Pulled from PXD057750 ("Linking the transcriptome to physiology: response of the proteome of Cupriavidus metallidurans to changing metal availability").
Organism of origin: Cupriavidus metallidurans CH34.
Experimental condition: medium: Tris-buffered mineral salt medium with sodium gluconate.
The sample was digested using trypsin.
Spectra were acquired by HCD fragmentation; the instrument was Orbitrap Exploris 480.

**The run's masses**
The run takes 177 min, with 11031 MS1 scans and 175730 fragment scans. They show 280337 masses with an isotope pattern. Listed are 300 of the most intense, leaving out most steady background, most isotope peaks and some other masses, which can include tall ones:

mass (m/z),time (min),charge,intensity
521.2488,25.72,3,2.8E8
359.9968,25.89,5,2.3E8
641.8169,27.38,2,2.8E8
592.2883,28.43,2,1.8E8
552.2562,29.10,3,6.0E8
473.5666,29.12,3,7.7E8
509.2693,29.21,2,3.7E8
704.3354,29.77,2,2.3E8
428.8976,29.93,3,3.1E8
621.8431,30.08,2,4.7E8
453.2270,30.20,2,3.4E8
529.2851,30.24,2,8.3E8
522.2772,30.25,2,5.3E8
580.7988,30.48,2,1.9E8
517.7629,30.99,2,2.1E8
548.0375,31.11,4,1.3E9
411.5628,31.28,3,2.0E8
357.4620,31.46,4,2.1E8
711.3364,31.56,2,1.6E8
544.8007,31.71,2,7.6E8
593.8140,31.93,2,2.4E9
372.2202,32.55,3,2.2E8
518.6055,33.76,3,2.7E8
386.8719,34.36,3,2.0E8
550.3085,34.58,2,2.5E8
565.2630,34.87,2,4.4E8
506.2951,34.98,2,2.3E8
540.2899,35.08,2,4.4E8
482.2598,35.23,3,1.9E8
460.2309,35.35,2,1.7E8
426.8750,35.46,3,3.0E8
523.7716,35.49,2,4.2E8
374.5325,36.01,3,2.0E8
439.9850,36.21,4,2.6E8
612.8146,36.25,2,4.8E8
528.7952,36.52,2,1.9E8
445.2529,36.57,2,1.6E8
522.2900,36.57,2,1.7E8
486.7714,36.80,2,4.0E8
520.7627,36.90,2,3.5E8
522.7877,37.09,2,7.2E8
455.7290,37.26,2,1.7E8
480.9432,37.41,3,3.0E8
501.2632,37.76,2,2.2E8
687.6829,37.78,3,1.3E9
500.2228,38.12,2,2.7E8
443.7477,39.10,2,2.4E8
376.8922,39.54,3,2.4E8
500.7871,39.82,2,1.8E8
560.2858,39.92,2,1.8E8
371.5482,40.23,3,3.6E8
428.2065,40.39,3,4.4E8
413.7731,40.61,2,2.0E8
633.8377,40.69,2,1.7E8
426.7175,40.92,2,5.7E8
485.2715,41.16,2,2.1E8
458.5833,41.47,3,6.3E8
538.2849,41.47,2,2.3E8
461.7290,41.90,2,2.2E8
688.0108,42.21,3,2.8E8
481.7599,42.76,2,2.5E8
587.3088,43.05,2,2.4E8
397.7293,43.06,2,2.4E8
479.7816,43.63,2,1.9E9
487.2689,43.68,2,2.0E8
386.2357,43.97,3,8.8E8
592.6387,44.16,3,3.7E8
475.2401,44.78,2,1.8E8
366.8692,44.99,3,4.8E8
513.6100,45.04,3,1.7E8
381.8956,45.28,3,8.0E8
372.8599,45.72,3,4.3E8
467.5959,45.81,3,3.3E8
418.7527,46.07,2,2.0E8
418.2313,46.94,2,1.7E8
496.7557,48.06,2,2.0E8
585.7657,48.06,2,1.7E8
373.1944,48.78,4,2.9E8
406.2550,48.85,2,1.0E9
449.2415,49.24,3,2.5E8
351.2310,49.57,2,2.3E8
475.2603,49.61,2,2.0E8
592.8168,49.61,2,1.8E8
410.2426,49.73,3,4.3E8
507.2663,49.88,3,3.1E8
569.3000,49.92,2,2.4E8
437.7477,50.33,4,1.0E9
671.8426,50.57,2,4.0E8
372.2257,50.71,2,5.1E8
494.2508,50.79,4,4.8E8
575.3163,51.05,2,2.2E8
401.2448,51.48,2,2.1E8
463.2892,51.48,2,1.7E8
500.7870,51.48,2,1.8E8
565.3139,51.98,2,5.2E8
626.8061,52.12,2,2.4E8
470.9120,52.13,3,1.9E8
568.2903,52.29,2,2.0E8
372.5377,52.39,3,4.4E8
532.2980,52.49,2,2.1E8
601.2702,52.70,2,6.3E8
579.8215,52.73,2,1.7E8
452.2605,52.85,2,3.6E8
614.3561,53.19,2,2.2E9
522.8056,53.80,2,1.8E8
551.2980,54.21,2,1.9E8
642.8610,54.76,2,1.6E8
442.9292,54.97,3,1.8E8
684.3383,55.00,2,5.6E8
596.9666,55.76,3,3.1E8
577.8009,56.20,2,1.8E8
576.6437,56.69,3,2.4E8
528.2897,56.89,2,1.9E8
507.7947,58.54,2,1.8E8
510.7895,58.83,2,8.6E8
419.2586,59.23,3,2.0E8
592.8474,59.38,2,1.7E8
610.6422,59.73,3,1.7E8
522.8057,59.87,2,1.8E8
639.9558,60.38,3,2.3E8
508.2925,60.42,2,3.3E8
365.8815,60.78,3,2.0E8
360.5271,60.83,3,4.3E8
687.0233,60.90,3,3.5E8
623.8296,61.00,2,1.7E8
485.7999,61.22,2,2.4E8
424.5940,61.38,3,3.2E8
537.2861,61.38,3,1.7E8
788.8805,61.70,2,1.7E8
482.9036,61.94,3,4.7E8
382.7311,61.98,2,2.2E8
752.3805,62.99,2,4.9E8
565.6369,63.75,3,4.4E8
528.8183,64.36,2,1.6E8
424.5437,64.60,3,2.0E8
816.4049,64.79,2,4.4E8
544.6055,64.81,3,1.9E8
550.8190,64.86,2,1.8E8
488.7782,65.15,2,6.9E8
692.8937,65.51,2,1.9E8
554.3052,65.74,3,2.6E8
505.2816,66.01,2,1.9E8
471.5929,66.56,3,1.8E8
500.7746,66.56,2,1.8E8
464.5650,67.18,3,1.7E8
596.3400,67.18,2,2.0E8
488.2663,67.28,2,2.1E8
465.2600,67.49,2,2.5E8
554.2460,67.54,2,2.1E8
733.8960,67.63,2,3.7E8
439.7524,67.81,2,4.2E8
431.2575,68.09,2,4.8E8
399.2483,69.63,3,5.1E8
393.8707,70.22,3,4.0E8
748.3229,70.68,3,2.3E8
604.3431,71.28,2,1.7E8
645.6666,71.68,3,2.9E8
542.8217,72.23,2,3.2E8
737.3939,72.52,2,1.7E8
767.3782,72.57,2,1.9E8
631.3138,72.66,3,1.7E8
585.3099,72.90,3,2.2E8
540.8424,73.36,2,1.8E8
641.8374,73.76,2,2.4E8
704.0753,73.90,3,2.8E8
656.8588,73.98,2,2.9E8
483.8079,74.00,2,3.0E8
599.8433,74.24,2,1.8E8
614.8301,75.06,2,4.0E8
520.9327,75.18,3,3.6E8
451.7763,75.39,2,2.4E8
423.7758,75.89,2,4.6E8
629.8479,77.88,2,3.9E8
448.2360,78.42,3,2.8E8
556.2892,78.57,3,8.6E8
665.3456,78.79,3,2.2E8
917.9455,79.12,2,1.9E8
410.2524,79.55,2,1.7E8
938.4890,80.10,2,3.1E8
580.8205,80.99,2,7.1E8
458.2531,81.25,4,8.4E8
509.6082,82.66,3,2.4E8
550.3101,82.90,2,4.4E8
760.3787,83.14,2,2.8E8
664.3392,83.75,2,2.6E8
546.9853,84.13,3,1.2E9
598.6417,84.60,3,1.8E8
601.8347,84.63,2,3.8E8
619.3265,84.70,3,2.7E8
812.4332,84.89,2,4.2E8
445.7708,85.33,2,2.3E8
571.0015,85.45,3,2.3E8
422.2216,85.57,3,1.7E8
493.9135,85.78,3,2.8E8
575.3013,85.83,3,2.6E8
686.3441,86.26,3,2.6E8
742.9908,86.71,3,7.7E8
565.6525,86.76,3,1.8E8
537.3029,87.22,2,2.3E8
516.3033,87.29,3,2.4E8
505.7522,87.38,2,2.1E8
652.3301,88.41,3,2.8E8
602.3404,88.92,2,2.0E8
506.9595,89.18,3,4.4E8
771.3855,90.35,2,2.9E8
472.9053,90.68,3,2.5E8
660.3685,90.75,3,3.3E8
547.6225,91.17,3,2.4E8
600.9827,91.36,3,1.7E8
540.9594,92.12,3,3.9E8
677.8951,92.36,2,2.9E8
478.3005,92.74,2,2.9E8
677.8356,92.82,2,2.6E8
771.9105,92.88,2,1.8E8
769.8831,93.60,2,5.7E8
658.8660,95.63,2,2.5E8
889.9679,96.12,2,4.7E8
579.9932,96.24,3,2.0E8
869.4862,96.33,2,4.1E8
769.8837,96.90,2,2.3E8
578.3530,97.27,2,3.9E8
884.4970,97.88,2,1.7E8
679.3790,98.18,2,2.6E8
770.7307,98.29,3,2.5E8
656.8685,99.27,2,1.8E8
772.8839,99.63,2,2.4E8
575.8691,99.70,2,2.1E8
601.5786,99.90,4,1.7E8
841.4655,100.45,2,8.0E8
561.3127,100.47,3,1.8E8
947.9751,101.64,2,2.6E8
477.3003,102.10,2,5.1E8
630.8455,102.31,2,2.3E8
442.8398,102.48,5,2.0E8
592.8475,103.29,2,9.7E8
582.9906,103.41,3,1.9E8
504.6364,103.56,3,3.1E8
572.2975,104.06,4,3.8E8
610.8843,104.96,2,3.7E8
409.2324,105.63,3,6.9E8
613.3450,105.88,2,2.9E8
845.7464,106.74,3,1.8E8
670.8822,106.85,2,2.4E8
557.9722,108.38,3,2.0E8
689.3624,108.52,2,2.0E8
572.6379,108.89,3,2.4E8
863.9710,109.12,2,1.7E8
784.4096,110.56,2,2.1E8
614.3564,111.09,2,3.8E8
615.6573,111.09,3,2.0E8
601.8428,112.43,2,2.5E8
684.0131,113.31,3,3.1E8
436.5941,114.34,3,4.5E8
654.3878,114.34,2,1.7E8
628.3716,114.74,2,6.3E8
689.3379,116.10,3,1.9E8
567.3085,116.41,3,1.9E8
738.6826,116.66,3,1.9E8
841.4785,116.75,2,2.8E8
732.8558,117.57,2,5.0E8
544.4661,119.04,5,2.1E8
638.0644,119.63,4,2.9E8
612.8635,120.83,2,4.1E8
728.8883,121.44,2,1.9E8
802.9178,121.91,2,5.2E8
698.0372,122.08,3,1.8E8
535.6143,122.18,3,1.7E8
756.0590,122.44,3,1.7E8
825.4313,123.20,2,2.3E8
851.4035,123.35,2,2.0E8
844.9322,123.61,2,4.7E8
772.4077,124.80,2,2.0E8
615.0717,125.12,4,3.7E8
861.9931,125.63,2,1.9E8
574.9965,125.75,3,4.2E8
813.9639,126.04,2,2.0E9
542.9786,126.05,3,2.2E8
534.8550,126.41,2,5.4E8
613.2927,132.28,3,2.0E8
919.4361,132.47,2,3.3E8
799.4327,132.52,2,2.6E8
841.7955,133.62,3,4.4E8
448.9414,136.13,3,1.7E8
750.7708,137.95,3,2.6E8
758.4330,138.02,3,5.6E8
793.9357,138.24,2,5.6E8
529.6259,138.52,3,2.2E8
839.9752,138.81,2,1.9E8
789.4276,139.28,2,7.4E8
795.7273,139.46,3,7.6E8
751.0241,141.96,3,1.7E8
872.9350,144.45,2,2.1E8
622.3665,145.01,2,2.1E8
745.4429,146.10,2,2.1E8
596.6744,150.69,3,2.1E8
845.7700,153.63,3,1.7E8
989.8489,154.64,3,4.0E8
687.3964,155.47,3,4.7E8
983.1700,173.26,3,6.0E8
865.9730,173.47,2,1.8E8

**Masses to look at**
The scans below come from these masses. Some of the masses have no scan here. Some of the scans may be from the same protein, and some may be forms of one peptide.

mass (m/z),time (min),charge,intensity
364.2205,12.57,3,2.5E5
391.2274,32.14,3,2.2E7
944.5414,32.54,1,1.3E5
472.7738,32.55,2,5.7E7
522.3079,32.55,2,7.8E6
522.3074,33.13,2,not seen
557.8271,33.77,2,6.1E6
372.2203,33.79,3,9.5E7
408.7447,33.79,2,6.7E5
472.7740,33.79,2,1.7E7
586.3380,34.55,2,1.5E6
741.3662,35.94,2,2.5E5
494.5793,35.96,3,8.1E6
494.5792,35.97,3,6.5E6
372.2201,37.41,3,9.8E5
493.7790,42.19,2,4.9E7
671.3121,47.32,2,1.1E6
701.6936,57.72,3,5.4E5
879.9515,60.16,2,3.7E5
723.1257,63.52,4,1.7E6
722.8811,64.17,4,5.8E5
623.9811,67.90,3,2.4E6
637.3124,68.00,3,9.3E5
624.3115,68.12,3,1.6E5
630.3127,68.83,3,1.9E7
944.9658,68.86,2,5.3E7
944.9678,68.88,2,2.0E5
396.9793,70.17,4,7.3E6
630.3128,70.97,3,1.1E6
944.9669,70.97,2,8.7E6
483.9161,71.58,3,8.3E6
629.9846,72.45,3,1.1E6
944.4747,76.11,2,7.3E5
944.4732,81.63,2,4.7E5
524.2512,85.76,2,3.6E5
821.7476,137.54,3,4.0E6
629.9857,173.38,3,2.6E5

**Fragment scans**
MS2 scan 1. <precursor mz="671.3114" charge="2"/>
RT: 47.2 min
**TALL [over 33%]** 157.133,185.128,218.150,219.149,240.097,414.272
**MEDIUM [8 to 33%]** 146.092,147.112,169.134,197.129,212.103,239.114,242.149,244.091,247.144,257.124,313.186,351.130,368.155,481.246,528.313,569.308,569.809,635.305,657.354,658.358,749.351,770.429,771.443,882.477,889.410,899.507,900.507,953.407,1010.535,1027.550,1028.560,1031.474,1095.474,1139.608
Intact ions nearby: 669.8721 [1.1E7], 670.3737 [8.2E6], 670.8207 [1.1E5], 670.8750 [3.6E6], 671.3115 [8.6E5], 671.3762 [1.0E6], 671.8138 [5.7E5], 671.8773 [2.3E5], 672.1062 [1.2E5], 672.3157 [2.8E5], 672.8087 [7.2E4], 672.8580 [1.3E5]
Leading candidate: FVAAGM(ox)NPM(diox)DLK (prob. 40%)
Explained peaks:
y_1	147.11
y_5	635.31
y_6	749.35
y_8	953.41
y_10	1095.47
b_2	247.14
y_8-CH4SO	889.41
y_10-CH4SO	1031.47
a_2	219.15
internal VAA	242.15

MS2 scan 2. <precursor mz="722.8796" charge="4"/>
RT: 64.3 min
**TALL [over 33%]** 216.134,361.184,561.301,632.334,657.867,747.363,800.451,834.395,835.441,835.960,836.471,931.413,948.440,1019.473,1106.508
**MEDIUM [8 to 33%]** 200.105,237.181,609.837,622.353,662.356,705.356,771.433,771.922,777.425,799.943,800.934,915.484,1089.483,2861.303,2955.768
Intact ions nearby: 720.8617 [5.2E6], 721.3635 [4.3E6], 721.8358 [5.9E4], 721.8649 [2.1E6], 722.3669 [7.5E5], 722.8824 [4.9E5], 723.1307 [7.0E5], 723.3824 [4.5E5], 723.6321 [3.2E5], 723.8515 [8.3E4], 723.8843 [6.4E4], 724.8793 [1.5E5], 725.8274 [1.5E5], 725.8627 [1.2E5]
Leading candidate: LSKPTTTSK(cam)EIAQVGAISANSDASIGER (prob. 15%); alternatively LSK(cam)PTTTSKEIAQVGAISANSDASIGER (prob. 15%)
Explained peaks (top candidate):
y_3	361.18
y_5	561.30
y_6	632.33
y_7	747.36
y_8	834.40
y_9	948.44
y_10	1019.47
y_11	1106.51
b_11^2	622.35
b_12^2	657.87
b_14^2	771.43
b_15^2	799.94
y_9-NH3	931.41
y_11-NH3	1089.48
internal AQ	200.11
internal SK	216.13
b_15^2 isotope	800.45

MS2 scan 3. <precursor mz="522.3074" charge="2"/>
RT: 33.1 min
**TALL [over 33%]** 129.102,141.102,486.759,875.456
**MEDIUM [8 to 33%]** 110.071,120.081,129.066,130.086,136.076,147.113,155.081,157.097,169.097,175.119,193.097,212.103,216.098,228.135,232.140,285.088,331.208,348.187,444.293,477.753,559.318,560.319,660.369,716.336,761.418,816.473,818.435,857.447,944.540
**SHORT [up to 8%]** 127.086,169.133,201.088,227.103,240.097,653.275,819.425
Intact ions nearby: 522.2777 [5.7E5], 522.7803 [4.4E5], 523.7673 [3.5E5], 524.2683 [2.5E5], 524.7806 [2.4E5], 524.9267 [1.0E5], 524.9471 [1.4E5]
Leading candidate: VGAAVEELKK (prob. 70%)
Explained peaks:
y_1	147.11
y_7	816.47
y_9	944.54
b_2	157.10
b_3	228.14
y_1-NH3	130.09
a_2	129.10

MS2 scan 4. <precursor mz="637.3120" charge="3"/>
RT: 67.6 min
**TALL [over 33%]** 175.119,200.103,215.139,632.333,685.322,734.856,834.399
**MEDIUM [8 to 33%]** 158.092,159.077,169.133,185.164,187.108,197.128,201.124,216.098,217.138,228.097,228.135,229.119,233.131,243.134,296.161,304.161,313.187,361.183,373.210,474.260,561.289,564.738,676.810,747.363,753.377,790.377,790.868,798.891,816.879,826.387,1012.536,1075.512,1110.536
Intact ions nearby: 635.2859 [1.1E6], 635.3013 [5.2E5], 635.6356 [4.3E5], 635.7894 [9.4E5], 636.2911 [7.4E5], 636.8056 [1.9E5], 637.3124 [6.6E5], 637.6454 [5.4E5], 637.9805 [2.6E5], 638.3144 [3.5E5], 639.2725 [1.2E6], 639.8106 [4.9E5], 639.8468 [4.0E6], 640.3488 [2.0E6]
Leading candidate: EIAQVGAISANSDASIGER, carrying a sodium ion in place of a proton (+21.982 Da) at an undetermined site (prob. 90%)
Explained peaks:
y_1	175.12
y_2	304.16
y_3	361.18
y_4	474.26
y_5	561.29
y_6	632.33
y_11^2	564.74
y_14^2	685.32
y_15^2	734.86
y_16^2	798.89
y_17^2	834.40
b_2	243.13
y_1-NH3	158.09
y_14-NH3^2	676.81
y_16-NH3^2	790.38
b_3-H2O	296.16
a_2	215.14
internal SA	159.08
internal AQ	200.10
internal IS	201.12
internal QV	228.14
internal IAQ	313.19

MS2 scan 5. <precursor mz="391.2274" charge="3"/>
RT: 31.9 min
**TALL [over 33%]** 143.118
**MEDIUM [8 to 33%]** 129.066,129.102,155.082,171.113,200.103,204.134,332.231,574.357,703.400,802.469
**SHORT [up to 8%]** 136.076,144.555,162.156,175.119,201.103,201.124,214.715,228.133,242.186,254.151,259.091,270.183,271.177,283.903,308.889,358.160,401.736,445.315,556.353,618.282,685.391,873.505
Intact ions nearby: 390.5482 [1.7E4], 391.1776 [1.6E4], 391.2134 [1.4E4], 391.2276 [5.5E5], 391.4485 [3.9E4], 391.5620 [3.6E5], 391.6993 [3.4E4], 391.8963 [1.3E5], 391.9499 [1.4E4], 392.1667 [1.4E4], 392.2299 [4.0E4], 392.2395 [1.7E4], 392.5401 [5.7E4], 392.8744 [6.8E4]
Leading candidate: AVGAAVEELK(cam)K (prob. 60%); alternatively AVGAAVEELKK(cam) (prob. 15%)
Explained peaks (top candidate):
y_2	332.23
y_3	445.32
y_4	574.36
y_5	703.40
y_6	802.47
y_6^2	401.74
y_7	873.51
b_2	171.11
b_3	228.13
y_1-H2O	129.10
y_4-H2O	556.35
y_5-H2O	685.39
a_2	143.12
internal GA	129.07
internal GAA	200.10
internal EE	259.09
internal VEE	358.16

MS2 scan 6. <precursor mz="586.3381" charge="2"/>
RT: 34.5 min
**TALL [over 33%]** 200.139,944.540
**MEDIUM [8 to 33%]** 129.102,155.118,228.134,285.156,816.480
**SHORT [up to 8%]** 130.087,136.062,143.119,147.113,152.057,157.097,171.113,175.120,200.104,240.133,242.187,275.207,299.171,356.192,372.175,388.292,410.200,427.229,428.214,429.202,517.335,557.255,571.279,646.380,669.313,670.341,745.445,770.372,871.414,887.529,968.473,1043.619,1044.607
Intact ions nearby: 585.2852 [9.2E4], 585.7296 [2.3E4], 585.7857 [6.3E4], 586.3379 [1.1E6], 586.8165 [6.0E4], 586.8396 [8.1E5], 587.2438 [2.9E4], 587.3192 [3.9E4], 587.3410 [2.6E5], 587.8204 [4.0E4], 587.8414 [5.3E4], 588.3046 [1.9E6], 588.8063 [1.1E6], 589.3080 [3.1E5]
Leading candidate: (cam)-AVGAAVEELKK (prob. 80%)
Explained peaks:
y_1	147.11
y_2	275.21
y_3	388.29
y_4	517.34
y_5	646.38
y_6	745.45
y_7	816.48
y_8	887.53
y_9	944.54
y_10	1043.62
b_2	228.13
b_3	285.16
b_4	356.19
b_5	427.23
y_1-H2O	129.10
y_1-NH3	130.09
a_2	200.14
internal AV-CO	143.12
internal VG	157.10
internal AV	171.11
internal GAA	200.10
internal LK	242.19
internal VGAA	299.17
internal EEL	372.18

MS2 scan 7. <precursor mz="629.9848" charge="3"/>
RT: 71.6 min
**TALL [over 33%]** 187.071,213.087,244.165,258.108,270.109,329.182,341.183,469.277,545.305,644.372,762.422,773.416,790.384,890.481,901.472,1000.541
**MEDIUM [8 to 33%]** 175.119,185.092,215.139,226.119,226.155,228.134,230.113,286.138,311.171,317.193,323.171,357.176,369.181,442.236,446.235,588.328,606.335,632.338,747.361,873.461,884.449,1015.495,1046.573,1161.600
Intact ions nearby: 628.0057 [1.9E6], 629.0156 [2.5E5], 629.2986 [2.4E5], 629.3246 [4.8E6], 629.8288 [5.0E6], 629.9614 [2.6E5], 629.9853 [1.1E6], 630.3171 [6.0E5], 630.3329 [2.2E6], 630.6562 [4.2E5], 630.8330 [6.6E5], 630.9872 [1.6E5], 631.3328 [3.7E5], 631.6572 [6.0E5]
Leading candidate: EIAQVGAISANSDASIGER (prob. 60%)
Explained peaks:
y_1	175.12
y_6	632.34
y_7	747.36
b_4	442.24
a_2	215.14

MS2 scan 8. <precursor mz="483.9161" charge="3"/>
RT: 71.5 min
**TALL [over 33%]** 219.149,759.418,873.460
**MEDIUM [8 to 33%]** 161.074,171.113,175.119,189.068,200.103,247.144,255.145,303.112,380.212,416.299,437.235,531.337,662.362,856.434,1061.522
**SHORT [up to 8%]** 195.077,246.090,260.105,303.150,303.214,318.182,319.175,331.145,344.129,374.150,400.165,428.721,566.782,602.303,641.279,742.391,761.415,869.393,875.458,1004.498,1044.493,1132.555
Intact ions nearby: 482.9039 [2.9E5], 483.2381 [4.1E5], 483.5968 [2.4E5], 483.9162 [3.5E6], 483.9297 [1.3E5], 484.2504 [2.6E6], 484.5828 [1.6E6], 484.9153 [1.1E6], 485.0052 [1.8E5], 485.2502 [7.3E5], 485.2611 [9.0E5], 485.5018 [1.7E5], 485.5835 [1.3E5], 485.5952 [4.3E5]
Leading candidate: FVAAGMNPMDLKR (prob. 99%)
Explained peaks:
y_1	175.12
y_2	303.21
y_3	416.30
y_5	662.36
y_6	759.42
y_6^2	380.21
y_7	873.46
y_7^2	437.24
y_8	1004.50
y_9	1061.52
y_10	1132.56
y_10^2	566.78
y_11^2	602.30
b_2	247.14
b_3	318.18
y_6-NH3	742.39
y_7-NH3	856.43
y_7-NH3^2	428.72
y_9-NH3	1044.49
a_2	219.15
internal GM-CO	161.07
internal VA	171.11
internal GM	189.07
internal AAG	200.10
internal MN	246.09
internal AGM	260.11
internal GMN	303.11
internal AAGM	331.15
internal PMD	344.13
internal AGMN	374.15
internal GMNP	400.17

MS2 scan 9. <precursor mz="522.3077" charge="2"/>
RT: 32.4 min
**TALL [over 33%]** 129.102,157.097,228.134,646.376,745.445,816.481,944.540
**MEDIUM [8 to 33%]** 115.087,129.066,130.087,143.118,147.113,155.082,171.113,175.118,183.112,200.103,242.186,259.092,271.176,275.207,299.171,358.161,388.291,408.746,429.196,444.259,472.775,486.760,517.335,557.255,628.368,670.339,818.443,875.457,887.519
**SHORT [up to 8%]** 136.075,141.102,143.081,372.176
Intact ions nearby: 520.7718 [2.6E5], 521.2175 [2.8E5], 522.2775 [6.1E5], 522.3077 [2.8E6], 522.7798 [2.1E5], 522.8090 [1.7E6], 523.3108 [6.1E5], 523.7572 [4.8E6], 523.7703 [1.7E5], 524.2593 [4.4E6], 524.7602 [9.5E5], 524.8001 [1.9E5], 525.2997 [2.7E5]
Leading candidate: VGAAVEELKK (prob. 99%)
Explained peaks:
y_1	147.11
y_2	275.21
y_3	388.29
y_4	517.34
y_5	646.38
y_6	745.45
y_7	816.48
y_7^2	408.75
y_8	887.52
y_8^2	444.26
y_9	944.54
y_9^2	472.78
b_2	157.10
b_3	228.13
b_4	299.17
y_1-NH3	130.09
y_5-H2O	628.37
a_2	129.10
a_4	271.18
internal AA-CO	115.09
internal GA	129.07
internal AA	143.08
internal AV-CO	143.12
internal AV	171.11
internal GAA	200.10
internal LK	242.19
internal EE	259.09
internal VEE	358.16
internal EEL	372.18
internal AVEE	429.20

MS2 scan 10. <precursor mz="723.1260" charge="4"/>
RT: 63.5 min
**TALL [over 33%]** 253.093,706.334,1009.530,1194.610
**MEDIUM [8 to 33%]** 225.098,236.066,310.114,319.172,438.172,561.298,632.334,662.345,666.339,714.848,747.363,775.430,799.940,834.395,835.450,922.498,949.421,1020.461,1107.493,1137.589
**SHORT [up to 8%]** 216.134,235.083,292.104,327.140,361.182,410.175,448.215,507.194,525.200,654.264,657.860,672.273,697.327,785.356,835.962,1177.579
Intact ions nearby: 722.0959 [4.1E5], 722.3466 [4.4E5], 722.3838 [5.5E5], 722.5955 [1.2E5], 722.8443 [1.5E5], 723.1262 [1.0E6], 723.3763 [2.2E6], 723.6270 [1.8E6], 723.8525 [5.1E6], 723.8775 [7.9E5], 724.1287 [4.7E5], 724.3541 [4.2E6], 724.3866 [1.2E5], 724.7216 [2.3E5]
Leading candidate: LSKPTTTSK(cm)EIAQVGAISANSDASIGER (prob. 15%); alternatively LSK(cm)PTTTSKEIAQVGAISANSDASIGER (prob. 15%)
Explained peaks (top candidate):
y_3	361.18
y_5	561.30
y_6	632.33
y_7	747.36
y_8	834.40
y_15-H2O^2	714.85

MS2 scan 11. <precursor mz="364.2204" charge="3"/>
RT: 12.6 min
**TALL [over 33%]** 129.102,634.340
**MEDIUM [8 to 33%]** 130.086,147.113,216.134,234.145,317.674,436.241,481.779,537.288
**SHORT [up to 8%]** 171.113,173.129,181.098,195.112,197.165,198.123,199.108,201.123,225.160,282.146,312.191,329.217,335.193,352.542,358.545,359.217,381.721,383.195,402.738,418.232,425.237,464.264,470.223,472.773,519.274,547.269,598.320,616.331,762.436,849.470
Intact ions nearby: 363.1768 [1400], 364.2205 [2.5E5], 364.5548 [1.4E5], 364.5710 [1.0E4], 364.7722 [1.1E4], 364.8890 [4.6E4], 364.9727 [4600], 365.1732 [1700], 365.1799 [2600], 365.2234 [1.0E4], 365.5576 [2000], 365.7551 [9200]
Leading candidate: KLSKPTTTSK (prob. 99%)
Explained peaks:
y_1	147.11
y_2	234.15
y_3	335.19
y_4	436.24
y_5	537.29
y_6	634.34
y_6^2	317.67
y_7	762.44
y_7^2	381.72
y_8	849.47
y_8^2	425.24
y_9^2	481.78
b_3	329.22
b_9^2	472.77
y_1-H2O	129.10
y_1-NH3	130.09
y_2-H2O	216.13
y_4-H2O	418.23
y_5-H2O	519.27
y_6-H2O	616.33
b_2-NH3	225.16
b_3-NH3	312.19
b_9-NH3^2	464.26
parent-NH3^3	358.55
internal PT-CO	171.11
internal LS-CO	173.13
internal PT-H2O	181.10
internal PT	199.11
internal LS	201.12

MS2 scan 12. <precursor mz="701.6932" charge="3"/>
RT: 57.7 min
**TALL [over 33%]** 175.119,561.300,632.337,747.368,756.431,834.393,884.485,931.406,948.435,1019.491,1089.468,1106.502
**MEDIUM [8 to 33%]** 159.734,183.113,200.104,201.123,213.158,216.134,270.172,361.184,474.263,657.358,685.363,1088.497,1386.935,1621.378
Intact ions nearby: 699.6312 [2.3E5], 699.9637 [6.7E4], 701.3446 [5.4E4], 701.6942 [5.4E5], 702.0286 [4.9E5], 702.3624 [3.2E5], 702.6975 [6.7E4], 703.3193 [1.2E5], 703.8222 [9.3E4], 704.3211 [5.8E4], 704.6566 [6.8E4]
Against scan 4, this peptide measures about 193.14 Da heavier. The peaks in common include that scan's y_1, y_3, y_4, y_5 and y_6.
Leading candidate: SKEIAQVGAISANSDASIGER (prob. 99%)
Explained peaks:
y_1	175.12
y_3	361.18
y_4	474.26
y_5	561.30
y_6	632.34
y_7	747.37
y_8	834.39
y_9	948.44
y_10	1019.49
y_11	1106.50
b_2	216.13
b_6	657.36
b_7	756.43
b_9	884.49
y_9-NH3	931.41
y_11-H2O	1088.50
y_11-NH3	1089.47
internal IS-H2O	183.11
internal AQ	200.10
internal IS	201.12

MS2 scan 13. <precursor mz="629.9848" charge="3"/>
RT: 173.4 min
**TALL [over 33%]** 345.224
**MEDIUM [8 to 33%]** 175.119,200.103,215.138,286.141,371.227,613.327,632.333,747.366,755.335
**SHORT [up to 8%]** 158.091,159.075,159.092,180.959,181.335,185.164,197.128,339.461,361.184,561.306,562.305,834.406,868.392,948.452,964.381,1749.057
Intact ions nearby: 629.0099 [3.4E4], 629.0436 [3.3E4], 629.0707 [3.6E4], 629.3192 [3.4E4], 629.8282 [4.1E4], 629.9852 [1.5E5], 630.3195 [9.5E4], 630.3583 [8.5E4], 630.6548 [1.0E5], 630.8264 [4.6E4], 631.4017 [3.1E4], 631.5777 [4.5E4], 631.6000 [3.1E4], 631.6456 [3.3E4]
Compared with scan 4, this peptide measures about 21.98 Da lighter. The peaks in common include scan 4's y_1, y_3 and y_6.
Leading candidate: EIAQVGAISANSDASIGER (prob. 90%)
Explained peaks:
y_1	175.12
y_3	361.18
y_5	561.31
y_6	632.33
y_7	747.37
y_8	834.41
y_9	948.45
y_1-NH3	158.09
a_2	215.14

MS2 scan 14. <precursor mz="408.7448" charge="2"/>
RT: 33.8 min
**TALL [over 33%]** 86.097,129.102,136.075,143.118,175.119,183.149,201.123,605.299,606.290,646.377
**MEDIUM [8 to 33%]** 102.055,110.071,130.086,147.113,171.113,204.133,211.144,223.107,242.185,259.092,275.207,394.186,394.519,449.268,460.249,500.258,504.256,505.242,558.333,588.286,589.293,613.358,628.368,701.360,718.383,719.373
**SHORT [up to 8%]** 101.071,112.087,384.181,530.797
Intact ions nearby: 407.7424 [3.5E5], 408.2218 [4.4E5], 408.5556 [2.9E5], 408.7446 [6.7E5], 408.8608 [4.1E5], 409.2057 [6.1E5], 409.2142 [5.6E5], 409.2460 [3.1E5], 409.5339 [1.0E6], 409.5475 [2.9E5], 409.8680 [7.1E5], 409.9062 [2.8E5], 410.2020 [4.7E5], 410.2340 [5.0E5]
Leading candidate: none found

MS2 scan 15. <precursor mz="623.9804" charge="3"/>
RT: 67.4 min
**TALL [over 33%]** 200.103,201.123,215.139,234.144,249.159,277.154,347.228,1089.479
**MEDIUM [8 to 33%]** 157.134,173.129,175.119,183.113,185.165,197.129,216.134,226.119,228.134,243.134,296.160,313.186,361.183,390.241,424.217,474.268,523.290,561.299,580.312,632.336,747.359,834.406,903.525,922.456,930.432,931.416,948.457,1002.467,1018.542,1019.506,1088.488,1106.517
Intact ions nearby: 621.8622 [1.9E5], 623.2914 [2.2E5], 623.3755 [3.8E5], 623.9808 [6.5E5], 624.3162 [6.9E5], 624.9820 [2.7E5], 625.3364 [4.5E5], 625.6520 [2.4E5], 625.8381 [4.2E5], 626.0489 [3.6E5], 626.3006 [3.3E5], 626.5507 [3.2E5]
Leading candidate: no peptide assigned

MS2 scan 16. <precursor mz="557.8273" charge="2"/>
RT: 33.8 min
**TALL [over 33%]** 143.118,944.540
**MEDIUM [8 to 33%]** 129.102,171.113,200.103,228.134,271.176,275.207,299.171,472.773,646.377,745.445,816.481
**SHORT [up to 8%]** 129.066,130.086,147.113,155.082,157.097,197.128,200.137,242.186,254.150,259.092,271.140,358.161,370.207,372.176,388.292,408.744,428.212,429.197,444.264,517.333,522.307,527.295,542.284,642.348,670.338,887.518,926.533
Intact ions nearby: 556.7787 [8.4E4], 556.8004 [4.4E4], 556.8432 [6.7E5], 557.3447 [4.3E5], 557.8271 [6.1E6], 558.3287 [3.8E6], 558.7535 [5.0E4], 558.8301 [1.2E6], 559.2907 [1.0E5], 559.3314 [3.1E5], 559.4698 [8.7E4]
Compared with scan 9, this peptide measures about 71.04 Da heavier. The peaks in common include scan 9's y_5, y_6, y_7, y_7^2, y_8, y_8^2, y_9 and y_9^2. Moved by the same mass: scan 9's b_2 to 228.13 (b_3 here), b_3 to 299.17 (b_4 here), b_4 to 370.21 (b_5 here).
Leading candidate: AVGAAVEELKK (prob. 99%)
Explained peaks:
y_1	147.11
y_2	275.21
y_3	388.29
y_4	517.33
y_5	646.38
y_6	745.45
y_7	816.48
y_7^2	408.74
y_8	887.52
y_8^2	444.26
y_9	944.54
y_9^2	472.77
y_10^2	522.31
b_2	171.11
b_3	228.13
b_4	299.17
b_5	370.21
y_1-H2O	129.10
y_1-NH3	130.09
y_9-H2O	926.53
a_2	143.12
a_3	200.14
a_4	271.18
internal GA	129.07
internal VG	157.10
internal GAA	200.10
internal LK	242.19
internal EE	259.09
internal VEE	358.16
internal EEL	372.18
internal AVEE	429.20

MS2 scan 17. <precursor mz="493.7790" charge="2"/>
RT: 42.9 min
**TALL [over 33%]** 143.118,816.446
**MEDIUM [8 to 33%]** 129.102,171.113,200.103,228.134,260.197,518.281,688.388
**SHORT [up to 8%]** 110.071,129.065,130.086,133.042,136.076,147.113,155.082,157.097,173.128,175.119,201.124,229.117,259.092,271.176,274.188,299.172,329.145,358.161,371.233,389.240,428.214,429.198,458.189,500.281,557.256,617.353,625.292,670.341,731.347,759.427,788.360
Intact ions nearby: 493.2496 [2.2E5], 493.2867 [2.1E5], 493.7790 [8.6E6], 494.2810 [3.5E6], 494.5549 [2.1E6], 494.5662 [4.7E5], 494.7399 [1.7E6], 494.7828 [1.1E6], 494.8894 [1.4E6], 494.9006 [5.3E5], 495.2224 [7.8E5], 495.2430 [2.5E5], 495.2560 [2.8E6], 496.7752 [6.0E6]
Compared with scan 16, this peptide measures about 128.10 Da lighter. The peaks in common include scan 16's b_2, b_3, b_4 and y_1. Shifted by that mass: scan 16's y_3 to 260.20 (y_2 here), y_4 to 389.24 (y_3 here), y_5 to 518.28 (y_4 here), y_6 to 617.35 (y_5 here), y_7 to 688.39 (y_6 here).
Leading candidate: AVGAAVEELK (prob. 99%)
Explained peaks:
y_1	147.11
y_2	260.20
y_3	389.24
y_4	518.28
y_5	617.35
y_6	688.39
y_7	759.43
y_8	816.45
b_2	171.11
b_3	228.13
b_4	299.17
y_1-H2O	129.10
y_1-NH3	130.09
y_3-H2O	371.23
a_2	143.12
a_4	271.18
internal GA	129.07
internal VG	157.10
internal GAA	200.10
internal VE-CO	201.12
internal VE	229.12
internal EE	259.09
internal VEE	358.16
internal AVEE	429.20

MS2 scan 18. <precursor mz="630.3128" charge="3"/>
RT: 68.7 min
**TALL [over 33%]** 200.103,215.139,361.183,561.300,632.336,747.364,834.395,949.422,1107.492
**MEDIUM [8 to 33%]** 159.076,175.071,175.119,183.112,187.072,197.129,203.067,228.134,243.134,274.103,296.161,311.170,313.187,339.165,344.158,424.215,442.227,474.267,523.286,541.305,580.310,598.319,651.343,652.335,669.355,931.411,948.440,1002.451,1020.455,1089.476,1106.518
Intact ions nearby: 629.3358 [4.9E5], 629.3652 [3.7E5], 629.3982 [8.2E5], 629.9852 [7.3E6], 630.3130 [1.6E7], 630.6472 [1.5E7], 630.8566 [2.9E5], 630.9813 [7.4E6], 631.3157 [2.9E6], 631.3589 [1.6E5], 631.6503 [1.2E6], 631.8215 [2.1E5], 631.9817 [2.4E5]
Compared with scan 13, the neutral mass is about 0.98 Da heavier. The peaks in common include that scan's y_1, y_3, y_5, y_6, y_7 and y_8. Shifted by that mass: that scan's y_9 to 949.42.
Leading candidate: EIAQVGAISAN(deam)SDASIGER (prob. 98%)
Explained peaks:
y_1	175.12
y_3	361.18
y_4	474.27
y_5	561.30
y_6	632.34
y_7	747.36
y_8	834.40
y_9	949.42
y_10	1020.46
y_11	1107.49
b_2	243.13
b_4	442.23
b_6	598.32
b_7	669.36
y_3-NH3	344.16
y_9-H2O	931.41
y_10-H2O	1002.45
y_11-H2O	1089.48
b_3-H2O	296.16
b_4-H2O	424.22
b_5-H2O	523.29
b_6-H2O	580.31
b_7-H2O	651.34
b_7-NH3	652.34
a_2	215.14
internal SA	159.08
internal N(deam)S-CO	175.07
internal AN(deam)	187.07
internal AQ	200.10
internal N(deam)S	203.07
internal QV	228.13
internal SAN(deam)	274.10
internal IAQ	313.19

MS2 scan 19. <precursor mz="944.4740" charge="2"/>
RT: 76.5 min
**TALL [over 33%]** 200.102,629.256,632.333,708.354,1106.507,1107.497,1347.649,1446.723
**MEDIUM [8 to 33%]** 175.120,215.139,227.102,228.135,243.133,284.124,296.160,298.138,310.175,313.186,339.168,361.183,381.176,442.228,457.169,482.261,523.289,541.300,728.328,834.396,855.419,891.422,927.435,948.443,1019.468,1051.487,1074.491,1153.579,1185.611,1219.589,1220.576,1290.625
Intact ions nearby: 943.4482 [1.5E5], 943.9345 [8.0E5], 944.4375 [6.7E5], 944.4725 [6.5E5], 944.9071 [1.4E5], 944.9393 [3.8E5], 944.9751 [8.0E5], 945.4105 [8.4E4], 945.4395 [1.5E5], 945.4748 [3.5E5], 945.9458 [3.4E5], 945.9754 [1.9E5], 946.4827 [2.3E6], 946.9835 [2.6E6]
The same neutral mass as scan 13, at another charge, but 97 min earlier. Recurring here: scan 13's y_1, y_3, y_6, y_8 and y_9.
Leading candidate: EIAQVGAISANSDASIGER (prob. 99%)
Explained peaks:
y_1	175.12
y_3	361.18
y_6	632.33
y_8	834.40
y_9	948.44
y_10	1019.47
y_11	1106.51
y_12	1219.59
y_13	1290.63
y_14	1347.65
y_15	1446.72
b_2	243.13
b_4	442.23
b_5	541.30
b_3-H2O	296.16
b_5-H2O	523.29
a_2	215.14
internal AQ	200.10
internal QV	228.14
internal IAQ	313.19

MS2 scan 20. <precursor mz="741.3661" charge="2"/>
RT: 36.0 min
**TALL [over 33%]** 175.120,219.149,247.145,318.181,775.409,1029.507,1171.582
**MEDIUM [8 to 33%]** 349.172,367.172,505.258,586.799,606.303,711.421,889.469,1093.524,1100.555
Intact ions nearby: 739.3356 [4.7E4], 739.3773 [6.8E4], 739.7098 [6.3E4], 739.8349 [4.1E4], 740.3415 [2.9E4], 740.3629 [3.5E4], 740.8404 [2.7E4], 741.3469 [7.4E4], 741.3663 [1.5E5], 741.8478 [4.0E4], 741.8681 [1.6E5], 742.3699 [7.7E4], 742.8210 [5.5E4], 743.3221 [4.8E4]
Against scan 8, this peptide measures about 31.99 Da heavier. Recurring here: that scan's b_2, b_3 and y_1. Shifted by that mass: that scan's y_9 to 1093.52.
Leading candidate: FVAAGM(ox)NPM(ox)DLKR (prob. 99%)
Explained peaks:
y_1	175.12
y_6	775.41
y_7	889.47
y_9	1093.52
b_2	247.15
b_3	318.18
y_6-CH4SO	711.42
y_10-CH4SO	1100.56
a_2	219.15

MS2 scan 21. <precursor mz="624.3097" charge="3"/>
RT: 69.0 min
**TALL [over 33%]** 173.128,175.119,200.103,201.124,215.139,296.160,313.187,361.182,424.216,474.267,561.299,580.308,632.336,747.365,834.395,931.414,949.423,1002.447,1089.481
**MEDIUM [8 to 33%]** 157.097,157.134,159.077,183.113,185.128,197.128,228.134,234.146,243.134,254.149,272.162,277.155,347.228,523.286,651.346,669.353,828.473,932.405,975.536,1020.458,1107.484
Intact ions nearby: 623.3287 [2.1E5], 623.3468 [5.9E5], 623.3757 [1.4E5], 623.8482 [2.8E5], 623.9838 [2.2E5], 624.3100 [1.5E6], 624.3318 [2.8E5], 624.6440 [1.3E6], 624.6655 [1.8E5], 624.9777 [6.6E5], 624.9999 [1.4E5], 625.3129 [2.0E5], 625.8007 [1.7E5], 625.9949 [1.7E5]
Against scan 13, the neutral mass is about 17.03 Da lighter. Shared peaks include scan 13's y_1, y_3, y_5, y_6, y_7 and y_8. Shifted by that mass: that scan's y_9 to 931.41.
Leading candidate: EIAQVGAISAN(-nh3)SDASIGER (prob. 75%)
Explained peaks:
y_1	175.12
y_3	361.18
y_4	474.27
y_5	561.30
y_6	632.34
y_7	747.37
y_8	834.40
y_9	931.41
y_10	1002.45
y_11	1089.48
b_2	243.13
b_7	669.35
b_3-H2O	296.16
b_4-H2O	424.22
b_5-H2O	523.29
b_6-H2O	580.31
b_7-H2O	651.35
a_2	215.14
internal VG	157.10
internal IA-CO	157.13
internal SA	159.08
internal IS-CO	173.13
internal IS-H2O	183.11
internal IA	185.13
internal AQ	200.10
internal IS	201.12
internal QV	228.13
internal AIS-H2O	254.15
internal AIS	272.16
internal IAQ	313.19

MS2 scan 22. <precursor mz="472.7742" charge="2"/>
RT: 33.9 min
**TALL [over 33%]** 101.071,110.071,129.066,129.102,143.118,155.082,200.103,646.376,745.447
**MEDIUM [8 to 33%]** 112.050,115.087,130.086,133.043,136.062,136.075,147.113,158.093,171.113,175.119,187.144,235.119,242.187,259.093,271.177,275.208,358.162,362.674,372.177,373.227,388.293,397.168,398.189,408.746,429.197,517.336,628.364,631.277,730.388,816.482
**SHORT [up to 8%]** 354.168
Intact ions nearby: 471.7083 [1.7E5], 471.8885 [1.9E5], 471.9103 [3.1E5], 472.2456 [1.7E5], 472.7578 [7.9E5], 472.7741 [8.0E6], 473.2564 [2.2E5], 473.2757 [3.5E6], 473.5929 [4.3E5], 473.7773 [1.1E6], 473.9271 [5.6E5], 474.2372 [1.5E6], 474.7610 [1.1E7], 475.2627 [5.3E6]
Compared with scan 9, the neutral mass is about 99.07 Da lighter. Recurring here: scan 9's y_1, y_2, y_3, y_4, y_5, y_6, y_7 and y_7^2. Shifted by that mass: scan 9's b_3 to 129.07 (b_2 here), b_4 to 200.10 (b_3 here).
Leading candidate: GAAVEELKK (prob. 99%)
Explained peaks:
y_1	147.11
y_2	275.21
y_3	388.29
y_4	517.34
y_5	646.38
y_6	745.45
y_6^2	373.23
y_7	816.48
y_7^2	408.75
b_2	129.07
b_3	200.10
y_1-H2O	129.10
y_1-NH3	130.09
y_5-H2O	628.36
a_2	101.07
internal AV-CO	143.12
internal AV	171.11
internal LK	242.19
internal EE	259.09
internal EEL-H2O	354.17
internal VEE	358.16
internal EEL	372.18
internal AVEE	429.20

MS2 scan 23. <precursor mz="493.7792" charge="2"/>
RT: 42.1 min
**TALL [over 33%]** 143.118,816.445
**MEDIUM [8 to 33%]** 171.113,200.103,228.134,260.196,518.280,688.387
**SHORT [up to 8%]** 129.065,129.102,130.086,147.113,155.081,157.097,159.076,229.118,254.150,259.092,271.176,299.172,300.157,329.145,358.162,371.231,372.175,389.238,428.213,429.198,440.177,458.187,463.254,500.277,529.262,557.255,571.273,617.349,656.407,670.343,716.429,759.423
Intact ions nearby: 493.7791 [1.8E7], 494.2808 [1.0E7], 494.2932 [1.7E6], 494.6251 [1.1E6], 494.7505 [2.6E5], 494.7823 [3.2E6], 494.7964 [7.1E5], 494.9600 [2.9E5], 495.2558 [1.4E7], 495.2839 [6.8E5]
Same precursor as scan 17. Recurring here: scan 17's y_1, y_2, y_3, y_4, y_5, y_6, y_7 and y_8.
Leading candidate: AVGAAVEELK (prob. 99%)
Explained peaks:
y_1	147.11
y_2	260.20
y_3	389.24
y_4	518.28
y_5	617.35
y_6	688.39
y_7	759.42
y_8	816.45
b_2	171.11
b_3	228.13
b_4	299.17
y_1-H2O	129.10
y_1-NH3	130.09
y_3-H2O	371.23
a_2	143.12
a_4	271.18
internal GA	129.07
internal VG	157.10
internal GAA	200.10
internal VE	229.12
internal EE	259.09
internal AVE	300.16
internal VEE	358.16
internal EEL	372.18
internal AVEE	429.20

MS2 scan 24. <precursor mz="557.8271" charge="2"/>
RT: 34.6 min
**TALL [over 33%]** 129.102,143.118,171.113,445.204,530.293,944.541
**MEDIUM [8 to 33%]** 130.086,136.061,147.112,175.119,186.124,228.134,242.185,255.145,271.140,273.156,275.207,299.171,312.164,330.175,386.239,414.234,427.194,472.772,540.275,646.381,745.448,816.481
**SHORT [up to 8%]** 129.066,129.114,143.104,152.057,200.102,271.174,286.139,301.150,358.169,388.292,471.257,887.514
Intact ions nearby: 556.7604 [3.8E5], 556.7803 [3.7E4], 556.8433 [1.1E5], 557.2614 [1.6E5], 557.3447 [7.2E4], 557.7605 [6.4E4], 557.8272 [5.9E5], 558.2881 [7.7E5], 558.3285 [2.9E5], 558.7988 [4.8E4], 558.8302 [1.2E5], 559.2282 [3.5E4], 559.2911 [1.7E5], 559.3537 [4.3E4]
The same precursor as scan 16. Recurring here: that scan's y_2, y_3, y_5, y_6, y_7, y_8, y_9 and y_9^2.
Leading candidate: AVGAAVEELKK (prob. 99%)
Explained peaks:
y_1	147.11
y_2	275.21
y_3	388.29
y_5	646.38
y_6	745.45
y_7	816.48
y_8	887.51
y_9	944.54
y_9^2	472.77
b_2	171.11
b_3	228.13
b_4	299.17
y_1-H2O	129.10
y_1-NH3	130.09
a_2	143.12
a_4	271.17
internal GA	129.07
internal GAA	200.10
internal LK	242.19

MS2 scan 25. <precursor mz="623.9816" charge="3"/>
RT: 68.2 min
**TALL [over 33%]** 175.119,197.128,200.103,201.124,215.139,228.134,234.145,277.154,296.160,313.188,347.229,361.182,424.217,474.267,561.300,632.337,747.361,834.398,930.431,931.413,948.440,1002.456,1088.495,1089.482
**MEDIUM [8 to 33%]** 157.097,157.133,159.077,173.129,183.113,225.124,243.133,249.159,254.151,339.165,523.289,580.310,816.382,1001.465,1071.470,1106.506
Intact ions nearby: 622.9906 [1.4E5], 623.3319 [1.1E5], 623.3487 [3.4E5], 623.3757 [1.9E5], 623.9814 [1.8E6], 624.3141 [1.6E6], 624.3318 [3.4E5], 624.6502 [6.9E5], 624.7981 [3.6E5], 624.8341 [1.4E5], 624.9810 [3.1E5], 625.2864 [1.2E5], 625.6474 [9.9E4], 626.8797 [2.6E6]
Leading candidate: not identified

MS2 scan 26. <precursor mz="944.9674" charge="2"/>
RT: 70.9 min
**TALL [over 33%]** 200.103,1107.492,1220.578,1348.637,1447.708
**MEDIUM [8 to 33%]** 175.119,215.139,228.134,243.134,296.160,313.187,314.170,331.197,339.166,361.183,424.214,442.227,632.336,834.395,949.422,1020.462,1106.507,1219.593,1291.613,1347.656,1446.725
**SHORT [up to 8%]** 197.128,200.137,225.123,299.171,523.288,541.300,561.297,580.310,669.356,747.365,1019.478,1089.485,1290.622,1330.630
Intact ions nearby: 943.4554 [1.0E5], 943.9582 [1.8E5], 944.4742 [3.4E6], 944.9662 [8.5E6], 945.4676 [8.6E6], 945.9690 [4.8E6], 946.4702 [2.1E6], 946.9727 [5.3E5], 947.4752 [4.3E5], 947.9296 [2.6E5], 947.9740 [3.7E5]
The same neutral mass as scan 18, at another charge, but 2 min later. Recurring here: that scan's y_3, y_5, y_6, y_7, y_8, y_9, y_10 and y_11.
Leading candidate: EIAQVGAISAN(deam)SDASIGER (prob. 99%)
Explained peaks:
y_1	175.12
y_3	361.18
y_5	561.30
y_6	632.34
y_7	747.37
y_8	834.40
y_9	949.42
y_10	1020.46
y_11	1107.49
y_12	1220.58
y_13	1291.61
y_14	1348.64
y_15	1447.71
b_2	243.13
b_3	314.17
b_4	442.23
b_5	541.30
b_7	669.36
y_11-H2O	1089.49
y_14-H2O	1330.63
b_2-H2O	225.12
b_3-H2O	296.16
b_4-H2O	424.21
b_5-H2O	523.29
b_6-H2O	580.31
a_2	215.14
internal AQ	200.10
internal QV-CO	200.14
internal QV	228.13
internal AQV	299.17
internal IAQ	313.19

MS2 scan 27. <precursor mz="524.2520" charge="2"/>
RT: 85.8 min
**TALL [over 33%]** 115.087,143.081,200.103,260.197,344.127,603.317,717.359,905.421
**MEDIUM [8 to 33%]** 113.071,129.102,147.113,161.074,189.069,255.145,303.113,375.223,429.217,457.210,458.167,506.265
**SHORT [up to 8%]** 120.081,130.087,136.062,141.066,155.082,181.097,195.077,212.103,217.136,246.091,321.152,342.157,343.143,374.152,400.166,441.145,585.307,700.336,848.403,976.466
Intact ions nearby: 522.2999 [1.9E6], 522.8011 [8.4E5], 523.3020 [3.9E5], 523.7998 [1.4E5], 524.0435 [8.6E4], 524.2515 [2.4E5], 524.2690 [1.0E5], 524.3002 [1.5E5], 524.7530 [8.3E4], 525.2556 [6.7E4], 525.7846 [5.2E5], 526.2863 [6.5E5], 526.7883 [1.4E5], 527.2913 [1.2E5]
Leading candidate: AAGMNPMDLK (prob. 99%)
Explained peaks:
y_1	147.11
y_2	260.20
y_3	375.22
y_4	506.27
y_5	603.32
y_6	717.36
y_7	848.40
y_8	905.42
y_9	976.47
b_2	143.08
b_3	200.10
y_1-H2O	129.10
y_1-NH3	130.09
y_5-H2O	585.31
y_6-NH3	700.34
a_2	115.09
internal GM-CO	161.07
internal GM	189.07
internal NP	212.10
internal MN	246.09
internal GMN	303.11
internal MNP	343.14
internal PMD	344.13
internal AGMN	374.15
internal GMNP	400.17
internal PMDL	457.21
internal NPMD	458.17

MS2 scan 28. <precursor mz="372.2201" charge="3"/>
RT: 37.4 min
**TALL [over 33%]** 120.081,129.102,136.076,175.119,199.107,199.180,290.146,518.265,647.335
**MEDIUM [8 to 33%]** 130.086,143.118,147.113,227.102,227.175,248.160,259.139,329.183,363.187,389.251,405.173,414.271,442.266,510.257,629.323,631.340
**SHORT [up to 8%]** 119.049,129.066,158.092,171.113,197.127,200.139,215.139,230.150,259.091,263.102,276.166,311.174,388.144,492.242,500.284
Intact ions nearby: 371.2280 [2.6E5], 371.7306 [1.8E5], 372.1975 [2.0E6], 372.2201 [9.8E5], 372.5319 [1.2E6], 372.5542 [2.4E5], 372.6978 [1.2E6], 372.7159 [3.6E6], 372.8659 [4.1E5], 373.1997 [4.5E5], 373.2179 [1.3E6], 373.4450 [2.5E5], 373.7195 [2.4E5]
Leading candidate: AVGAAVEELKK (prob. 60%)
Explained peaks:
y_1	147.11
b_2	171.11
y_1-H2O	129.10
y_1-NH3	130.09
a_2	143.12
a_3	200.14

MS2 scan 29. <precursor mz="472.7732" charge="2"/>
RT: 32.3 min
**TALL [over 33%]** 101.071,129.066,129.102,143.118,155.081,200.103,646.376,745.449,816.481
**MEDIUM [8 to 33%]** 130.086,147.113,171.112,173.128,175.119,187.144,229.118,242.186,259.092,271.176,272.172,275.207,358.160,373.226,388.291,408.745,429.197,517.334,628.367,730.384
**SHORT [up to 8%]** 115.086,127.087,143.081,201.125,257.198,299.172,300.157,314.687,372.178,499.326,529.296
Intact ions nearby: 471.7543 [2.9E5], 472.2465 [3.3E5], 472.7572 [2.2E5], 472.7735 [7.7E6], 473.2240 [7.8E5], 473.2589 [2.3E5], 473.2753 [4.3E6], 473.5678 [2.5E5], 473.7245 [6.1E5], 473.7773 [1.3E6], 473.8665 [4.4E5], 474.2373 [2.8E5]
The same precursor as scan 22, but 2 min earlier. Shared peaks include that scan's y_2, y_3, y_4, y_5, y_6, y_6^2, y_7 and y_7^2.
Leading candidate: GAAVEELKK (prob. 99%)
Explained peaks:
y_1	147.11
y_2	275.21
y_3	388.29
y_4	517.33
y_5	646.38
y_6	745.45
y_6^2	373.23
y_7	816.48
y_7^2	408.75
b_2	129.07
b_3	200.10
b_4	299.17
y_1-H2O	129.10
y_1-NH3	130.09
y_2-H2O	257.20
y_4-H2O	499.33
y_5-H2O	628.37
y_5-H2O^2	314.69
a_2	101.07
a_4	271.18
internal AA-CO	115.09
internal AA	143.08
internal AV-CO	143.12
internal AV	171.11
internal VE-CO	201.13
internal VE	229.12
internal LK	242.19
internal EE	259.09
internal AVE	300.16
internal VEE	358.16
internal EEL	372.18
internal AVEE	429.20

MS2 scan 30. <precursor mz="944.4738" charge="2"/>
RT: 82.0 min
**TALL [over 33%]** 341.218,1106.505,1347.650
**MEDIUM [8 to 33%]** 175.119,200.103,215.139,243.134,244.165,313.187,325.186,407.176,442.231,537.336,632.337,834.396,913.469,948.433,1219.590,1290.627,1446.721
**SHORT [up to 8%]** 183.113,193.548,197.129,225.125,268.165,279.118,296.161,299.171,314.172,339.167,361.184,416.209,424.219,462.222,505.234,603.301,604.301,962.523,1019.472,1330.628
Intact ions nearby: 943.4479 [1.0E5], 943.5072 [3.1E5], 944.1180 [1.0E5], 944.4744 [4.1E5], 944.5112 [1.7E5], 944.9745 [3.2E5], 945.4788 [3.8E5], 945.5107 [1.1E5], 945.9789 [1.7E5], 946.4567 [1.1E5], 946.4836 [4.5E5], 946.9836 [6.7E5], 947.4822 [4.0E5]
The same precursor as scan 19, but 6 min later. The peaks in common include scan 19's y_8, y_9, y_10, y_11, y_12, y_13, y_14 and y_15.
Leading candidate: EIAQVGAISANSDASIGER (prob. 99%)
Explained peaks:
y_1	175.12
y_3	361.18
y_6	632.34
y_8	834.40
y_9	948.43
y_10	1019.47
y_11	1106.51
y_12	1219.59
y_13	1290.63
y_14	1347.65
y_15	1446.72
b_2	243.13
b_3	314.17
b_4	442.23
y_14-NH3	1330.63
b_2-H2O	225.13
b_3-H2O	296.16
b_4-H2O	424.22
a_2	215.14
internal AQ	200.10
internal AQV	299.17
internal IAQ	313.19
internal VGAI	341.22

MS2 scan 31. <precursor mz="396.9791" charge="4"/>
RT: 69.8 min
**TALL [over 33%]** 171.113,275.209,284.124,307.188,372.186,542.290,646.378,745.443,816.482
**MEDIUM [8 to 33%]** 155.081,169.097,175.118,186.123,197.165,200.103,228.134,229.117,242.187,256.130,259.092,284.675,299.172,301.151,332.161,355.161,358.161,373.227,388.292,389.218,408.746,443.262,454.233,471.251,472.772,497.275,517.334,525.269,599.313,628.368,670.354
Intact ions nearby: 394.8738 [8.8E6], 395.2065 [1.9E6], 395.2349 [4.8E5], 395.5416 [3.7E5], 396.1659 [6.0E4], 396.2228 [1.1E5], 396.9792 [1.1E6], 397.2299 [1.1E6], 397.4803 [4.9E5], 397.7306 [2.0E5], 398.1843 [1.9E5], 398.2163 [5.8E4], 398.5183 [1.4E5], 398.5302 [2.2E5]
Leading candidate: GIDK(cam)AVGAAVEELKK (prob. 45%); alternatively (cam)-GIDKAVGAAVEELKK (prob. 25%)
Explained peaks (top candidate):
y_2	275.21
y_3	388.29
y_4	517.33
y_5	646.38
y_6	745.44
y_6^2	373.23
y_7	816.48
y_7^2	408.75
y_9^2	472.77
b_2	171.11
b_4	471.25
b_5	542.29
b_12^2	599.31
y_5-H2O	628.37
b_4-NH3	454.23
b_5-NH3	525.27
a_4	443.26
internal GAA	200.10
internal AVG	228.13
internal ID	229.12
internal LK	242.19
internal EE	259.09
internal AVGA	299.17
internal DK(cam)	301.15
internal VEE	358.16
internal DK(cam)A	372.19

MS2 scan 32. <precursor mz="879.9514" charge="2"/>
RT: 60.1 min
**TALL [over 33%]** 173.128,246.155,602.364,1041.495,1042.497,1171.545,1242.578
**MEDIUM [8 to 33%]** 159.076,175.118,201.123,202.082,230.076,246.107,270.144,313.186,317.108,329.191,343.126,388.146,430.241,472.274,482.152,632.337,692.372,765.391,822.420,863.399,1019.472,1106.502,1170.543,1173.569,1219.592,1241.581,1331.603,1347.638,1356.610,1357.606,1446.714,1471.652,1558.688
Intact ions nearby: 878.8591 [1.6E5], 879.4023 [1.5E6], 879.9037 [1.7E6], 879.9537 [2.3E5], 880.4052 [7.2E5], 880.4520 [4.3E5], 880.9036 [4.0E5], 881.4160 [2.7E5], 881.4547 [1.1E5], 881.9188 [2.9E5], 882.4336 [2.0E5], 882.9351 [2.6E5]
Compared with scan 30, the neutral mass is about 129.04 Da lighter. Recurring here: scan 30's y_1, y_6, y_10, y_11, y_12, y_14 and y_15. Moved by the same mass: that scan's b_4 to 313.19 (b_3 here).
Leading candidate: IAQVGAISANSDASIGER (prob. 90%)
Explained peaks:
y_1	175.12
y_6	632.34
y_10	1019.47
y_11	1106.50
y_12	1219.59
y_14	1347.64
y_15	1446.71
b_3	313.19

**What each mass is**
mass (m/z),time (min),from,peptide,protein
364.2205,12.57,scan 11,KLSKPTTTSK,groEL
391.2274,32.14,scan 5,AVGAAVEELK(cam)K (uncertain),"groEL, if the peptide is right"
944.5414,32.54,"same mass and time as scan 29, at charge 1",GAAVEELKK,groEL
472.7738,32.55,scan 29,GAAVEELKK,groEL
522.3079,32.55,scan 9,VGAAVEELKK,groEL
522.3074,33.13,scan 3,VGAAVEELKK (uncertain),"groEL, if the peptide is right"
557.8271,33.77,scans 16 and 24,AVGAAVEELKK,groEL
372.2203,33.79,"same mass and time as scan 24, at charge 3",AVGAAVEELKK,groEL
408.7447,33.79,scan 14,not assigned,-
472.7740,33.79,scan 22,GAAVEELKK,groEL
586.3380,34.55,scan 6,(cam)-AVGAAVEELKK (uncertain),"groEL, if the peptide is right"
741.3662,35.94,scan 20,FVAAGM(ox)NPM(ox)DLKR,groEL
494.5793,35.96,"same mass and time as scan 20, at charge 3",FVAAGM(ox)NPM(ox)DLKR,groEL
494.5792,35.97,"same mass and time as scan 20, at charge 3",FVAAGM(ox)NPM(ox)DLKR,groEL
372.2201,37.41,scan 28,AVGAAVEELKK (uncertain),"groEL, if the peptide is right"
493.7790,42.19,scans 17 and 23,AVGAAVEELK,groEL
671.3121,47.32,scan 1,FVAAGM(ox)NPM(diox)DLK (only a guess),"groEL, if the peptide is right"
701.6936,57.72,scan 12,SKEIAQVGAISANSDASIGER,groEL
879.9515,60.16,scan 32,IAQVGAISANSDASIGER,groEL
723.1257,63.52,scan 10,LSKPTTTSK(cm)EIAQVGAISANSDASIGER (only a guess),"groEL, if the peptide is right"
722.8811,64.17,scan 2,LSKPTTTSK(cam)EIAQVGAISANSDASIGER (only a guess),"groEL, if the peptide is right"
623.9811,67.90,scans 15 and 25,not assigned,-
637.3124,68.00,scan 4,EIAQVGAISANSDASIGER with a sodium ion in place of a proton (+21.982 Da) (unlocalised),groEL
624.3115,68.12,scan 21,EIAQVGAISAN(-nh3)SDASIGER (uncertain),"groEL, if the peptide is right"
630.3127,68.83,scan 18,EIAQVGAISAN(deam)SDASIGER,groEL
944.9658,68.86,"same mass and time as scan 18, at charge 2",EIAQVGAISAN(deam)SDASIGER,groEL
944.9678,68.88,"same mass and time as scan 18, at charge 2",EIAQVGAISAN(deam)SDASIGER,groEL
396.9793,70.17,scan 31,GIDK(cam)AVGAAVEELKK (only a guess),"groEL, if the peptide is right"
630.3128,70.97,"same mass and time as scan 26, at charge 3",EIAQVGAISAN(deam)SDASIGER,groEL
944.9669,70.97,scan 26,EIAQVGAISAN(deam)SDASIGER,groEL
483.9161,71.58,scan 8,FVAAGMNPMDLKR,groEL
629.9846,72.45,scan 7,EIAQVGAISANSDASIGER (uncertain),"groEL, if the peptide is right"
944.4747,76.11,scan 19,EIAQVGAISANSDASIGER,groEL
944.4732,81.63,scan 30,EIAQVGAISANSDASIGER,groEL
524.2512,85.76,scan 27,AAGMNPMDLK,groEL
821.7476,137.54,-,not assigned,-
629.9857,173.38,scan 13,EIAQVGAISANSDASIGER,groEL

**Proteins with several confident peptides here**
- Scans 4, 8, 9, 11, 12, 13, 16, 17, 18, 19, 20, 22, 23, 24, 26, 27, 29, 30 and 32: 10 peptides of Chaperonin GroEL (groEL, Q1LQS4). These scans cover residues 106-118 and 123-161 of its 547 residues. Scans 1, 2, 3, 5, 6, 7, 10, 21, 28 and 31 may belong here too.